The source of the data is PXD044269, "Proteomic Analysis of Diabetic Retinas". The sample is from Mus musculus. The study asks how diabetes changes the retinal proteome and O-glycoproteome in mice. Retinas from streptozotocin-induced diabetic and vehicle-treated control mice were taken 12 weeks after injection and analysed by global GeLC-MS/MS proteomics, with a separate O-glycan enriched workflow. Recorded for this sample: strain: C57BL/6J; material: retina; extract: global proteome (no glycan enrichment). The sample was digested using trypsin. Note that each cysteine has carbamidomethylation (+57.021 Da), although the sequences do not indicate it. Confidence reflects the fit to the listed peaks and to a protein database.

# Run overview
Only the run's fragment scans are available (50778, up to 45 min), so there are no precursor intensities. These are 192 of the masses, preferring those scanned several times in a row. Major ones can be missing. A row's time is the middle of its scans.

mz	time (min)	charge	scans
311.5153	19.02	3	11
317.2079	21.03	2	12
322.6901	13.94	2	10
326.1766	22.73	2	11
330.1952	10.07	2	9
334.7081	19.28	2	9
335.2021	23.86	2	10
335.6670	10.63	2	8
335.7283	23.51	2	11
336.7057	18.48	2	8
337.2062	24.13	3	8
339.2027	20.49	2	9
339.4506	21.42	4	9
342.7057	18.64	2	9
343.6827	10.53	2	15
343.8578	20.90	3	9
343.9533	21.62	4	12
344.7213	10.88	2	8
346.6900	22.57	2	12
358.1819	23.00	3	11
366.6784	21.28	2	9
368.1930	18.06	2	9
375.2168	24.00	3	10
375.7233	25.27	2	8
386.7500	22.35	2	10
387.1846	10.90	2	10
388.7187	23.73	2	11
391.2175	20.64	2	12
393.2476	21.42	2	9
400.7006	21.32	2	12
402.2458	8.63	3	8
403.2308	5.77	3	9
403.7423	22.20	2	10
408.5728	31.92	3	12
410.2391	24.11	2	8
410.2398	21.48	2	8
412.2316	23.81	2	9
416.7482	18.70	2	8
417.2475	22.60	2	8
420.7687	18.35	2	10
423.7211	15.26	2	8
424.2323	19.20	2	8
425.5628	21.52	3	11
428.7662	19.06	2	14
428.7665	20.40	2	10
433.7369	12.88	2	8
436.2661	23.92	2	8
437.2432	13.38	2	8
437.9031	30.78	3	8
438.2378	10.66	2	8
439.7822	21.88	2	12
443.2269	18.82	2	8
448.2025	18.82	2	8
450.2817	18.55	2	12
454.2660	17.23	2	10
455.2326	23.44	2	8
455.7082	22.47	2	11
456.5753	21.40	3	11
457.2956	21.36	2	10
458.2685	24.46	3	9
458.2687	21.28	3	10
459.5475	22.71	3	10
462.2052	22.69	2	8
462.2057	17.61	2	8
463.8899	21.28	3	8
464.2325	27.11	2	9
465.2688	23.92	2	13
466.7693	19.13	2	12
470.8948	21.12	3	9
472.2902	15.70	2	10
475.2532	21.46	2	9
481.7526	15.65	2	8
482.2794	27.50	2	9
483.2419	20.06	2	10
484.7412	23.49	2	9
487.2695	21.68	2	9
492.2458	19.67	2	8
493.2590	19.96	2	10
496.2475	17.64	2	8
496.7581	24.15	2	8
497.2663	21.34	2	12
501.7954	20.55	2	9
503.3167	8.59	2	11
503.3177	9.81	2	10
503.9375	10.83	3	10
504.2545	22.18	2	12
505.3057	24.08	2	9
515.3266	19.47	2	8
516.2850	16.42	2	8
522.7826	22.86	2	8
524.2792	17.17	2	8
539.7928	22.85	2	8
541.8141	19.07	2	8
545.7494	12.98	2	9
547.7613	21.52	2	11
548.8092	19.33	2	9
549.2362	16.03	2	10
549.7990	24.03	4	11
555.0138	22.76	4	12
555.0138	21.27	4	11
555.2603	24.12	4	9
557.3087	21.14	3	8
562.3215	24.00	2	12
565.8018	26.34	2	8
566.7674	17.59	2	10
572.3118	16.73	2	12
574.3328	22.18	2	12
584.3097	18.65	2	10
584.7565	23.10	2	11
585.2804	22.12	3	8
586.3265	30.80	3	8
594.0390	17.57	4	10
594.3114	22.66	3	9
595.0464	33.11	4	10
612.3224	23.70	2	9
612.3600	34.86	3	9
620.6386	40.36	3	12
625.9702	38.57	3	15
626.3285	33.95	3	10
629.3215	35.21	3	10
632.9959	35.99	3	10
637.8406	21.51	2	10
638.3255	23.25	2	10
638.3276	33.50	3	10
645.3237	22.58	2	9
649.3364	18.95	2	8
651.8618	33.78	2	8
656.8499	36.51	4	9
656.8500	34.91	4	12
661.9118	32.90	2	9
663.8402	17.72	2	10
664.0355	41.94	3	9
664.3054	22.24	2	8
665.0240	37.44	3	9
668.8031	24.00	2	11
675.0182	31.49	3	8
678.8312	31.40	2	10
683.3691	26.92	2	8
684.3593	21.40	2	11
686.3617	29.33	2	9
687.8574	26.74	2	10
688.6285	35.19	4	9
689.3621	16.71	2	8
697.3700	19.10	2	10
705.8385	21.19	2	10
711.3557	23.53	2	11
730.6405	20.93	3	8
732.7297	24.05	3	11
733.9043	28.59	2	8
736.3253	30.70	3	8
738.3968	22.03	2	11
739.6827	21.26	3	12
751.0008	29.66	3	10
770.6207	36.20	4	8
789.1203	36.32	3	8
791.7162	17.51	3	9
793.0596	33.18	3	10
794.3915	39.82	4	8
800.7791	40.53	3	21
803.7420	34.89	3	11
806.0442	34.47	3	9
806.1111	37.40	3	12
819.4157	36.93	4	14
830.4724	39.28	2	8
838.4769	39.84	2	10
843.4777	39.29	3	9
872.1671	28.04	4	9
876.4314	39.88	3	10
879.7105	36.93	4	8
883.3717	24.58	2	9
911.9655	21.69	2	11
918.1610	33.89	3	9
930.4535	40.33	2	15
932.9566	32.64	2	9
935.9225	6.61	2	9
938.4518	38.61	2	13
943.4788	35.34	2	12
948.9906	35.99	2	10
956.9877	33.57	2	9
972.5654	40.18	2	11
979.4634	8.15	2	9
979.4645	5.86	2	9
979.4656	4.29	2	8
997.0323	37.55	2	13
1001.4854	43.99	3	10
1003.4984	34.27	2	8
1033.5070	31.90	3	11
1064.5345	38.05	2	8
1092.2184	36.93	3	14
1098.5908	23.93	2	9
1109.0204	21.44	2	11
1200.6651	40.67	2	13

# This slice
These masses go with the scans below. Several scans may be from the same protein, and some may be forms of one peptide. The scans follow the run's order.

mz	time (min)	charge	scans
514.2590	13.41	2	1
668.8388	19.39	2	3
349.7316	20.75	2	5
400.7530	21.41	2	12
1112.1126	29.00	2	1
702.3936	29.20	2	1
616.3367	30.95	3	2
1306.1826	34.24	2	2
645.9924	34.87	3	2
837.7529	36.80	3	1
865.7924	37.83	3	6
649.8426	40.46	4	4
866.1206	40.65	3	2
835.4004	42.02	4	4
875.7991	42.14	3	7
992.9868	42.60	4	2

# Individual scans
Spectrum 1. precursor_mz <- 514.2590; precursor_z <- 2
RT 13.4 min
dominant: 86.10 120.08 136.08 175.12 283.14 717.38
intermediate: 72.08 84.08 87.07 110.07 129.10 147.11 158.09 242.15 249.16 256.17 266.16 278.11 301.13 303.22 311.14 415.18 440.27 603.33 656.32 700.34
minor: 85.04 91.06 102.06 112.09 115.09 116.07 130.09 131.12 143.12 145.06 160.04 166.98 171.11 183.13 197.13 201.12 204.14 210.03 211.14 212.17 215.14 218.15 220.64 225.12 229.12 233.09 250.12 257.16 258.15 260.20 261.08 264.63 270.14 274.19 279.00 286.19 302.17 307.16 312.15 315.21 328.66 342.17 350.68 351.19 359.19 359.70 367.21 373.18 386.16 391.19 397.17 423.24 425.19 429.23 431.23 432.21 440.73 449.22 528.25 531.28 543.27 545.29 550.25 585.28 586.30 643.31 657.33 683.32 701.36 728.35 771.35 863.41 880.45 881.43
Fragment assignments:
ion	m/z
imm(K-NH3)	84.08
imm(H)	110.07
imm(R-NH3)	112.09
imm(F)	120.08
imm(Y)	136.08
y1-NH3	158.09
y1	175.12
internal HK	266.16
a2	283.14
y2-NH3	286.19
internal YH	301.13
y4++	302.17
y2	303.22
b2	311.14
y5-NH3++	350.68
y5++	359.19
y3-NH3	423.24
internal YHK	429.23
y6-NH3++	432.21
y3	440.27
y6++	440.73
internal NYHK	543.27
y4-NH3	586.30
y4	603.33
y5-NH3	700.34
y5	717.38
y6-NH3	863.41
y6	880.45
Ranking:
1. FYNYHKR: 99%

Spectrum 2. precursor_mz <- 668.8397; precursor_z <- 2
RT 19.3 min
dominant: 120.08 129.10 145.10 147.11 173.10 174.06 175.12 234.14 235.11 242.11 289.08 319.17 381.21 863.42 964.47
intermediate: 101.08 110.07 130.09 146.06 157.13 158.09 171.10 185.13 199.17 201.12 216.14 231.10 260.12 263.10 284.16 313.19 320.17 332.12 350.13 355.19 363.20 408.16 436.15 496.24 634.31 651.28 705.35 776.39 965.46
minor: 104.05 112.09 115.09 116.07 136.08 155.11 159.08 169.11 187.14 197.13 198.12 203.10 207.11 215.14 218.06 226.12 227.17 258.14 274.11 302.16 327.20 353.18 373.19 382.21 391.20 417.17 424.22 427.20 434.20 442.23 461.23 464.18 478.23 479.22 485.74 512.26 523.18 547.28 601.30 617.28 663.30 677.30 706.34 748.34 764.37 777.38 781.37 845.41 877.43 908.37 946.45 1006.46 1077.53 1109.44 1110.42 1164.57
Fragment assignments:
ion	m/z
imm(R-NH3)	112.09
a2	145.10
y1-NH3	158.09
y1	175.12
b3-H2O	242.11
b3	260.12
y3	319.17
y7++	353.18
b4-H2O	355.19
y4-NH3	417.17
y4	434.20
y5	547.28
y6-NH3	617.28
y6	634.31
y7	705.35
y8	776.39
y9-H2O	845.41
y9	863.42
y10-H2O	946.45
y10	964.47
y11	1077.53
y12	1164.57
Ranking:
1. TASLTSAASIDGSR: 99%

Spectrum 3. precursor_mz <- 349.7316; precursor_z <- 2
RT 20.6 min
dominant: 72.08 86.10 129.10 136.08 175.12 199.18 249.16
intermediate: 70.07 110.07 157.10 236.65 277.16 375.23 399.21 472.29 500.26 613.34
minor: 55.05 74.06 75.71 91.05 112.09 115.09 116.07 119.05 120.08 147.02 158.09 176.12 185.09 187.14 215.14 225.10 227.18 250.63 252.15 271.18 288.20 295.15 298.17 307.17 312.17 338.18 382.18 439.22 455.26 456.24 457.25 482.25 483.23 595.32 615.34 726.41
Fragment assignments:
ion	m/z
imm(P)	70.07
imm(V)	72.08
imm(L/I)	86.10
y1-H2O	129.10
Ranking:
1. KVLGPGK: 60%
2. something unlisted: 40%

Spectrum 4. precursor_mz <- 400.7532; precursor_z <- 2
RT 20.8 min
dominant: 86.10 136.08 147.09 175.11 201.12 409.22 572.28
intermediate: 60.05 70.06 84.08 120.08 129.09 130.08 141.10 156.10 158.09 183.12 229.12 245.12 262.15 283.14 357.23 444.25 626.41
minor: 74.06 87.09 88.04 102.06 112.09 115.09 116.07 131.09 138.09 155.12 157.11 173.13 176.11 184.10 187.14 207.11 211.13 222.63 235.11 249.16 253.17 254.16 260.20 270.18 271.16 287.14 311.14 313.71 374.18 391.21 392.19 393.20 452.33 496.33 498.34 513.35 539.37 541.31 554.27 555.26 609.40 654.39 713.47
Fragment assignments:
ion	m/z
imm(P)	70.06
imm(L/I)	86.10
imm(R-NH3)	112.09
a2	173.13
b2	201.12
b4++	222.63
y2	260.20
b5-H2O++	262.15
b5++	271.16
b3	357.23
b4	444.25
b5	541.31
b6	654.39
Ranking:
1. LSRSPLK: 75%
2. something unlisted: 25%

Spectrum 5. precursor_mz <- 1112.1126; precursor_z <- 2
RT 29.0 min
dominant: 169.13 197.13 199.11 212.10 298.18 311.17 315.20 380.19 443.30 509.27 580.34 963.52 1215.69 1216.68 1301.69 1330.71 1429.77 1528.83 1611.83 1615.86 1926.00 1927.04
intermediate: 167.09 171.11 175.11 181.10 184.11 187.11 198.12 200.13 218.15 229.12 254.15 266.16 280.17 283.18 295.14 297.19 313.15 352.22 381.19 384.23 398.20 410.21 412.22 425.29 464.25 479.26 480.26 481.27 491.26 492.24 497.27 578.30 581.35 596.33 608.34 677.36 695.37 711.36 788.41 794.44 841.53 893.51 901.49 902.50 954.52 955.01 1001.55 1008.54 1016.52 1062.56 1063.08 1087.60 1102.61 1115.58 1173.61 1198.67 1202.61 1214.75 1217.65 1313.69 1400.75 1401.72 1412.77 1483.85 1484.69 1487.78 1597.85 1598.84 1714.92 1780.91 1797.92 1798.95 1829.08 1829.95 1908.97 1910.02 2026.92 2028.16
Fragment assignments:
ion	m/z
internal PN-CO	184.11
internal VS	187.11
b2	197.13
internal PN	212.10
y2	218.15
b3-H2O	280.17
internal TPN-H2O	295.14
y3-H2O	297.19
b3	298.18
internal PNV	311.17
internal TPN	313.15
y3	315.20
internal PNVS	398.20
internal TPNV	412.22
y4-H2O	425.29
y4	443.30
b5-H2O	491.26
b5-NH3	492.24
internal PNVSV	497.27
b5	509.27
b6	608.34
b7-H2O	677.36
b7	695.37
b8	794.44
y7	841.53
b9	893.51
y17-H2O++	954.52
b17++	955.01
y17++	963.52
y8	1001.55
b10	1008.54
y19++	1062.56
y9	1102.61
y10-NH3	1198.67
y10	1215.69
y11-NH3	1313.69
y11	1330.71
y12-NH3	1412.77
y12	1429.77
y13	1528.83
y14-H2O	1597.85
y14-NH3	1598.84
y14	1615.86
y15	1714.92
b16	1780.91
Ranking:
1. VPTPNVSVVDLTCRLEKPAK: 99%

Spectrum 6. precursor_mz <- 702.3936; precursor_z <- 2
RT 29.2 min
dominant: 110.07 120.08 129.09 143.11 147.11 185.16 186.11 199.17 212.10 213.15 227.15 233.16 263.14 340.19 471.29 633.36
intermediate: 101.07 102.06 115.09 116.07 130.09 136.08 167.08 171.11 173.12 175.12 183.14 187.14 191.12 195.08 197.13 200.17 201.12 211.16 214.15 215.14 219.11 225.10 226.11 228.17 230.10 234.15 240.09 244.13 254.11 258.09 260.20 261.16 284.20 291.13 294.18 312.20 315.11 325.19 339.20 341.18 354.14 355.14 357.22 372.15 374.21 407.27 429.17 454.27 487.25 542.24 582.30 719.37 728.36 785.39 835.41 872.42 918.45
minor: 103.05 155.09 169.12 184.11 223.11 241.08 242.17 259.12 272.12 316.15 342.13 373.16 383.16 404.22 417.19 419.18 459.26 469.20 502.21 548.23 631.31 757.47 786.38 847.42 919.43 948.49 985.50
Fragment assignments:
ion	m/z
imm(E)	102.06
imm(F)	120.08
y1-NH3	130.09
y1	147.11
a2	185.16
internal AAT	244.13
b3	284.20
y2	294.18
internal LSD	316.15
internal DPE	342.13
y3	407.27
internal PELF	487.25
y5	633.36
y7	835.41
y8	948.49
Ranking:
1. IVAATLSDPELFK: 99%

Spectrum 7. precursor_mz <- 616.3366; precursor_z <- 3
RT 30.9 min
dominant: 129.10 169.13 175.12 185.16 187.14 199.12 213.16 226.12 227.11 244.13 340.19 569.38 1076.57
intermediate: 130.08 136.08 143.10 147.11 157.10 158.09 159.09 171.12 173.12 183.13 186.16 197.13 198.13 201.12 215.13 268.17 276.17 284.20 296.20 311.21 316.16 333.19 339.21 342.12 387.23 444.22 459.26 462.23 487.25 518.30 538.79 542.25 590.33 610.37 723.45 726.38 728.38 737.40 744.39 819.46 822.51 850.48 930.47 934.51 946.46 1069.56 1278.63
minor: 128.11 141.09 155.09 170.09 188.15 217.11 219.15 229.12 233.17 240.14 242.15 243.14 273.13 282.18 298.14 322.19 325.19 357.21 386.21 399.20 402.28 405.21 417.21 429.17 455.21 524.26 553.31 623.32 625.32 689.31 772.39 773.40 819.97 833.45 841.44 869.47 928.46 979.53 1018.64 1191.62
Against scan 6, the neutral mass is about 443.22 Da heavier. Shared peaks include that scan's y1. Shifted by that mass: that scan's y2 to 737.40 (y5 here), y3 to 850.48 (y6 here), y5 to 1076.57 (y8 here), y7 to 1278.63 (y10 here).
Fragment assignments:
ion	m/z
y1-NH3	130.08
y1	147.11
imm(W)	159.09
a2	185.16
b2	213.16
internal VAA	242.15
y2-NH3	316.16
y2	333.19
internal PEL	340.19
internal AATL	357.21
internal FKE	405.21
y3-H2O	444.22
internal DPEL	455.21
y3	462.23
internal PELF	487.25
internal ELFK	518.30
y8++	538.79
y4	590.33
y5	737.40
internal PELFKE	744.39
y13-H2O++	773.40
y6-NH3	833.45
y6	850.48
y7	979.53
y8	1076.57
y9	1191.62
y10	1278.63
Ranking:
1. IVAATLSDPELFKEWK: 99%

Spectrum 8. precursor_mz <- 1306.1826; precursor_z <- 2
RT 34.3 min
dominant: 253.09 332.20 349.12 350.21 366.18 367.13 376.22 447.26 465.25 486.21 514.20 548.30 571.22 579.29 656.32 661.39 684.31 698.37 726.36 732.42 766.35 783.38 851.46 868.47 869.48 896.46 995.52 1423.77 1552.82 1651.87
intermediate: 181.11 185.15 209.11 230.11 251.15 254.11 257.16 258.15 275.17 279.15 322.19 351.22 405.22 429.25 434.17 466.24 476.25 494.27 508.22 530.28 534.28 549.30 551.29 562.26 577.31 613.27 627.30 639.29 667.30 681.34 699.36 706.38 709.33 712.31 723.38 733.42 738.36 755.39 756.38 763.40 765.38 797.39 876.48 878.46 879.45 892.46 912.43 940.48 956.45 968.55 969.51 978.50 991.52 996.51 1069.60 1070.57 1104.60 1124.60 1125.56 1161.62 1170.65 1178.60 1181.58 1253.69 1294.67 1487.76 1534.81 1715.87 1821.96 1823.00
Fragment assignments:
ion	m/z
internal IH	251.15
internal HD	253.09
y2-NH3	258.15
y2	275.17
internal IHD	366.18
internal HDN	367.13
y3	376.22
y4-H2O	429.25
y4	447.26
b4	465.25
internal HDNF	514.20
y5	548.30
a5	551.29
b5-NH3	562.26
b5	579.29
y6	661.39
b6-NH3	709.33
b6	726.36
y7	732.42
a7	755.39
b7-NH3	766.35
b7	783.38
y8-H2O	851.46
a8	868.47
y8	869.48
b8-H2O	878.46
b8-NH3	879.45
b8	896.46
b17++	940.48
y9	968.55
b9-NH3	978.50
b9	995.52
y10	1069.60
y11	1170.65
b11	1181.58
b12	1294.67
y14	1487.76
Ranking:
1. VIHDNFGIVEGLM[+15.9949]TTVHAITATQK: 99%

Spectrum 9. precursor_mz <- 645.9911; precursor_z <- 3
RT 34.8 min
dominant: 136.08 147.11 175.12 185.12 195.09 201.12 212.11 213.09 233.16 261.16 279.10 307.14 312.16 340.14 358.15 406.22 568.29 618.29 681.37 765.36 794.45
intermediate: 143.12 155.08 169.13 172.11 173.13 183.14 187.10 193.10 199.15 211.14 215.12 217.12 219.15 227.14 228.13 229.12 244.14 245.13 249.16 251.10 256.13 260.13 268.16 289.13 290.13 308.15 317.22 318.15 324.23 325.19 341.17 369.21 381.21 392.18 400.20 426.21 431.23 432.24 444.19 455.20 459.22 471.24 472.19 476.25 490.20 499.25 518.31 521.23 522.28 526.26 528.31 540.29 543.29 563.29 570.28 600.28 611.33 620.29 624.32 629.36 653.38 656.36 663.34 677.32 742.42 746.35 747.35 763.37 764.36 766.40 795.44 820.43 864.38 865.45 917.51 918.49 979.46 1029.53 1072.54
Fragment assignments:
ion	m/z
imm(Y)	136.08
y1	147.11
b2	195.09
y2-H2O	289.13
y2	307.14
internal PDV	312.16
internal PLI	324.23
b3-H2O	340.14
b3	358.15
internal LYD	392.18
y3	406.22
internal GYPL	431.23
b4	455.20
internal DVFP	459.22
y4	521.23
a5	540.29
b5	568.29
y5-H2O	600.28
y5	618.29
a6	653.38
b6	681.37
y6-H2O	747.35
y6	765.36
b7	794.45
y8	979.46
b9	1072.54
Ranking:
1. HGYPLILYDVFPDVCK: 90%

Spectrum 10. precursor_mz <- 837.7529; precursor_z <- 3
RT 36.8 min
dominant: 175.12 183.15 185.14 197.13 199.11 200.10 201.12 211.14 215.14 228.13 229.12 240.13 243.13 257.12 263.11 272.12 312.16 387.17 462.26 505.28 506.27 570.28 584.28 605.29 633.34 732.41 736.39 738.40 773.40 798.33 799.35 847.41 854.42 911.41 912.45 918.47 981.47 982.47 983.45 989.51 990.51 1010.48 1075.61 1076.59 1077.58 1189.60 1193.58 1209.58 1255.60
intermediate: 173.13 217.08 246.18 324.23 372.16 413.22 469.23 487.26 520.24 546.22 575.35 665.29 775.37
Fragment assignments:
ion	m/z
internal VGA	228.13
y2	246.18
internal GAQ	257.12
b3	272.12
y4	505.28
b12++	605.29
y6	633.34
y7	732.41
b8	798.33
b9	911.41
y9	918.47
y10	989.51
y10 13C	990.51
b10	1010.48
y12	1189.60
b12	1209.58
Ranking:
1. GVDSSSHQLVQALAEAADVGAQMVK: 99%

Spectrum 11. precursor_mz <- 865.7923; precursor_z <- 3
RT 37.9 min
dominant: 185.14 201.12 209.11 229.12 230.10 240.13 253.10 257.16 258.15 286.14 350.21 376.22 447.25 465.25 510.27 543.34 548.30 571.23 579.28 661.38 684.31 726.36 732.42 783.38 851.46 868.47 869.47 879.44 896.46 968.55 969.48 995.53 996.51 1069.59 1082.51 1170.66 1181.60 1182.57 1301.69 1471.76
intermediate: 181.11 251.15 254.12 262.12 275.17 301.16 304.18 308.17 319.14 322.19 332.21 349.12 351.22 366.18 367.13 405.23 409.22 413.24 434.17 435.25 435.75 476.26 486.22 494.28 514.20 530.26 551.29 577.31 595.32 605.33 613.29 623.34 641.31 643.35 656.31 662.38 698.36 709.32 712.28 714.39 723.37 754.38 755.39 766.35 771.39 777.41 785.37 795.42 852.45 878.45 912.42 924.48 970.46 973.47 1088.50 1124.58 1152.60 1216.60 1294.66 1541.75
Relative to scan 8, the neutral mass is about 16.00 Da lighter. Recurring here: scan 8's y4, y5, y6, y7, y8, y9, y10 and y11.
Fragment assignments:
ion	m/z
internal TV	201.12
internal VE	229.12
internal IH	251.15
y2-H2O	257.16
y2-NH3	258.15
internal NF	262.12
y2	275.17
internal VHA	308.17
internal NFG	319.14
y6-H2O++	322.19
b3-H2O	332.21
internal IHD	366.18
internal HDN	367.13
y3	376.22
internal TVHA	409.22
internal DNFG	434.17
y8++	435.25
y4	447.25
b4	465.25
y9-NH3++	476.26
internal HDNF	514.20
y5	548.30
a5	551.29
y11-NH3++	577.31
b5	579.28
y6	661.38
a6	698.36
b6-NH3	709.32
b6	726.36
y7	732.42
b14-NH3++	755.39
b7-NH3	766.35
b7	783.38
y8-H2O	851.46
y8-NH3	852.45
a8	868.47
y8	869.47
b8-H2O	878.45
b8-NH3	879.44
b8	896.46
y9	968.55
b9	995.53
y10	1069.59
b10	1124.58
b22-NH3++	1152.60
y11	1170.66
b11	1181.60
b23-NH3++	1216.60
b12	1294.66
y12	1301.69
Ranking:
1. VIHDNFGIVEGLMTTVHAITATQK: 99%

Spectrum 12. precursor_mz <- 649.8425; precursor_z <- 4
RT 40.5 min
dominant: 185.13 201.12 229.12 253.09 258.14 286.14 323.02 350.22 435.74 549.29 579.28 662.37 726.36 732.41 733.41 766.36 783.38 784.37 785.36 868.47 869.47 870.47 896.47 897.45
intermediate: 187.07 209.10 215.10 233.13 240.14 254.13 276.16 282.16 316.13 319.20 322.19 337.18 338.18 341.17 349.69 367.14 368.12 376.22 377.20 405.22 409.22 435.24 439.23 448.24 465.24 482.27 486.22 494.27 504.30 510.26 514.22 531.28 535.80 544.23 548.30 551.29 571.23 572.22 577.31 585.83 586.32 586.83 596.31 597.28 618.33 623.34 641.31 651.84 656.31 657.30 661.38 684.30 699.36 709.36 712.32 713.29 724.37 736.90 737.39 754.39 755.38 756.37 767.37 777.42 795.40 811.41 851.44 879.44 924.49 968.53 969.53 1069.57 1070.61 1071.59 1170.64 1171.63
Relative to scan 11, the neutral mass is about 0.99 Da heavier. Shared peaks include scan 11's b4, b6, b7 and b8. Moved by the same mass: scan 11's y2 to 276.16, y3 to 377.20, y4 to 448.24, y5 to 549.29, y6 to 662.37.
Fragment assignments:
ion	m/z
b4++	233.13
y2-H2O	258.14
y2	276.16
internal HAI	322.19
internal TVH	338.18
b3	350.22
internal HDN	367.14
y3	377.20
internal TVHA	409.22
y8++	435.74
internal TTVH	439.23
y4	448.24
b4	465.24
y5-H2O	531.28
y10++	535.80
y5	549.29
y11-H2O++	577.31
y11++	586.32
y12++	651.84
y6	662.37
b6	726.36
y7	733.41
y14++	736.90
b14-NH3++	755.38
b7-NH3	766.36
b7	783.38
y22+++	795.40
a8	868.47
y8	870.47
b8-NH3	879.44
b8	896.47
y9	969.53
y11	1171.63
Ranking:
1. VIHDNFGIVEGLMTTVHAITATQ[+0.9840]K: 99%

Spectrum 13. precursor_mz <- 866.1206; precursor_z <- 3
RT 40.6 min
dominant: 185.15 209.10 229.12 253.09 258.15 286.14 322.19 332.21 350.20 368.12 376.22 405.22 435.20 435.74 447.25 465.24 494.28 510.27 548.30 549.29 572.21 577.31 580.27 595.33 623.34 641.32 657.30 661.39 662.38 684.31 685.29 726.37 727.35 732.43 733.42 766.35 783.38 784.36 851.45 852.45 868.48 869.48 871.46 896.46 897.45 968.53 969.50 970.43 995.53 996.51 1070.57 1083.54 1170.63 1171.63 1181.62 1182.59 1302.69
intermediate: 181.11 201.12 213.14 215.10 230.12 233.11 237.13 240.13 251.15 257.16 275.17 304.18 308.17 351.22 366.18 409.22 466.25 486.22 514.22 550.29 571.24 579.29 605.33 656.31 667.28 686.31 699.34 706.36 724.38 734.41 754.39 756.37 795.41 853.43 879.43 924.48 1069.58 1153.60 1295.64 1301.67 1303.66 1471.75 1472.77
Compared with scan 11, the neutral mass is about 0.98 Da heavier. Shared peaks include that scan's y4, y5, y6, y7, y8, y10, y11 and y12. Moved by the same mass: scan 11's b5 to 580.27, b6 to 727.35, b7 to 784.36, b8 to 897.45, b9 to 996.51.
Fragment assignments:
ion	m/z
y2-H2O	257.16
y2-NH3	258.15
y2	275.17
internal VEG	286.14
internal VHA	308.17
y6-H2O++	322.19
b3-H2O	332.21
internal IHD	366.18
internal HDN[+0.9840]	368.12
y3	376.22
internal TVHA	409.22
y4	447.25
b4	465.24
y5	548.30
y11-NH3++	577.31
b5	580.27
y6	661.39
b6	727.35
y7	732.43
a7	756.37
b7-H2O	766.35
b7	784.36
y8-NH3	852.45
y8	869.48
b8-H2O	879.43
b8	897.45
b9	996.51
y10	1069.58
y11-NH3	1153.60
y11	1170.63
y11 13C	1171.63
b11	1182.59
b12	1295.64
y12	1301.67
Ranking:
1. VIHDN[+0.9840]FGIVEGLMTTVHAITATQK: 65%
2. something unlisted: 35%

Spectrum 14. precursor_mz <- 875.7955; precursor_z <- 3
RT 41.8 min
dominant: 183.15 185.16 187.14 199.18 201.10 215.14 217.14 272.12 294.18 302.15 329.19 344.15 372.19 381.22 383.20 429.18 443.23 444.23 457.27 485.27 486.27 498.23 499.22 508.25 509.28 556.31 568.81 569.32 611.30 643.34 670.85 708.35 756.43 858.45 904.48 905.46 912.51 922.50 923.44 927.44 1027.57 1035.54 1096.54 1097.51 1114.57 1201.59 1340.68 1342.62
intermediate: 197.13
Fragment assignments: no ion series assigned
Ranking: unidentified

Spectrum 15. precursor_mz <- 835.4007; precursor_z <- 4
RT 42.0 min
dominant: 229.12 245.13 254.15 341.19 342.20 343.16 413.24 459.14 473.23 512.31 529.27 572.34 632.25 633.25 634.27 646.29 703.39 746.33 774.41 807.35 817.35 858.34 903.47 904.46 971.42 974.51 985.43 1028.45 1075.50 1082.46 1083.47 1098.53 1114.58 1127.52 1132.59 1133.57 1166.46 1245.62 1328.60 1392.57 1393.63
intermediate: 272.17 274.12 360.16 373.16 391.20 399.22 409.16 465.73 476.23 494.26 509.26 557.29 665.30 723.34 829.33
Fragment assignments:
ion	m/z
b2	229.12
y3	341.19
b3	342.20
b5	512.31
y5	529.27
y12++	746.33
y7	807.35
y11	1392.57
Ranking:
1. VEIVAINDPFIDLNYMVYM[+15.9949]FQYDSTHGK: 85%
2. something unlisted: 15%

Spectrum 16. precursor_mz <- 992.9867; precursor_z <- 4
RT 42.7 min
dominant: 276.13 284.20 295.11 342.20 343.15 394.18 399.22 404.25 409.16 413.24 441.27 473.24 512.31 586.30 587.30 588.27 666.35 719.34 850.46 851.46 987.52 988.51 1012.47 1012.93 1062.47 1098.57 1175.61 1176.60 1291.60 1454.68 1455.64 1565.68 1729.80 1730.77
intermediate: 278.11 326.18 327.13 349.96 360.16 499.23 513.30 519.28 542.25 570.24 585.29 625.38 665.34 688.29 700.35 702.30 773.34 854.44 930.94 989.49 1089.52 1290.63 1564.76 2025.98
Fragment assignments:
ion	m/z
internal IVA	284.20
internal NDP	327.13
b3	342.20
internal DPF	360.16
internal YMV	394.18
y4	404.25
internal EIVA	413.24
b4	441.27
internal DPFI	473.24
b5	512.31
b6	625.38
y8	850.46
y8 13C	851.46
b8	854.44
y9	987.52
b10	1098.57
y11	1175.61
y12	1290.63
y14-NH3	1564.76
Ranking:
1. VEIVAINDPFIDLNYMVYMFQYDSTHGKFNGTVK: 90%

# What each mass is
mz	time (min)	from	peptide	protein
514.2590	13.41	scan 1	FYNYHKR	Cnrip1
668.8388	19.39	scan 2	TASLTSAASIDGSR	Ndrg2
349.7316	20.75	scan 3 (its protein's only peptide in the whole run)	KVLGPGK (uncertain)	Sfi1, if the peptide is right (rests on one peptide)
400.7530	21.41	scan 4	LSRSPLK (uncertain)	Epb41l3, if the peptide is right
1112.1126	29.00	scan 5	VPTPNVSVVDLTCRLEKPAK	Gapdh
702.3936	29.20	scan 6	IVAATLSDPELFK	Got1
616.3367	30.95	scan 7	IVAATLSDPELFKEWK	Got1
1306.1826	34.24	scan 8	VIHDNFGIVEGLM[+15.9949]TTVHAITATQK	Gapdh
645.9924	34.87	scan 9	HGYPLILYDVFPDVCK	Hibadh
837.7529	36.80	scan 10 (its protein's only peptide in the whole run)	GVDSSSHQLVQALAEAADVGAQMVK	Tut1 (rests on one peptide)
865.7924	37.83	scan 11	VIHDNFGIVEGLMTTVHAITATQK	Gapdh
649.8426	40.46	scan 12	VIHDNFGIVEGLMTTVHAITATQ[+0.9840]K	Gapdh
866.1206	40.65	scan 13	VIHDN[+0.9840]FGIVEGLMTTVHAITATQK (uncertain)	Gapdh, if the peptide is right
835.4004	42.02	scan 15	VEIVAINDPFIDLNYMVYM[+15.9949]FQYDSTHGK	Gapdh
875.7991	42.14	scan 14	unknown	-
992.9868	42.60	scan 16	VEIVAINDPFIDLNYMVYMFQYDSTHGKFNGTVK	Gapdh

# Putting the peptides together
- Scans 5, 8, 11, 12, 15 and 16: 4 peptides of Glyceraldehyde-3-phosphate dehydrogenase (Gapdh, P16858). These scans cover residues 26-59, 161-184 and 233-252 of its 333 residues. Scan 13 may belong here too.
- Scans 6 and 7: 2 peptides of Aspartate aminotransferase, cytoplasmic (Got1, P05201). These scans cover residues 306-321 of its 413 residues.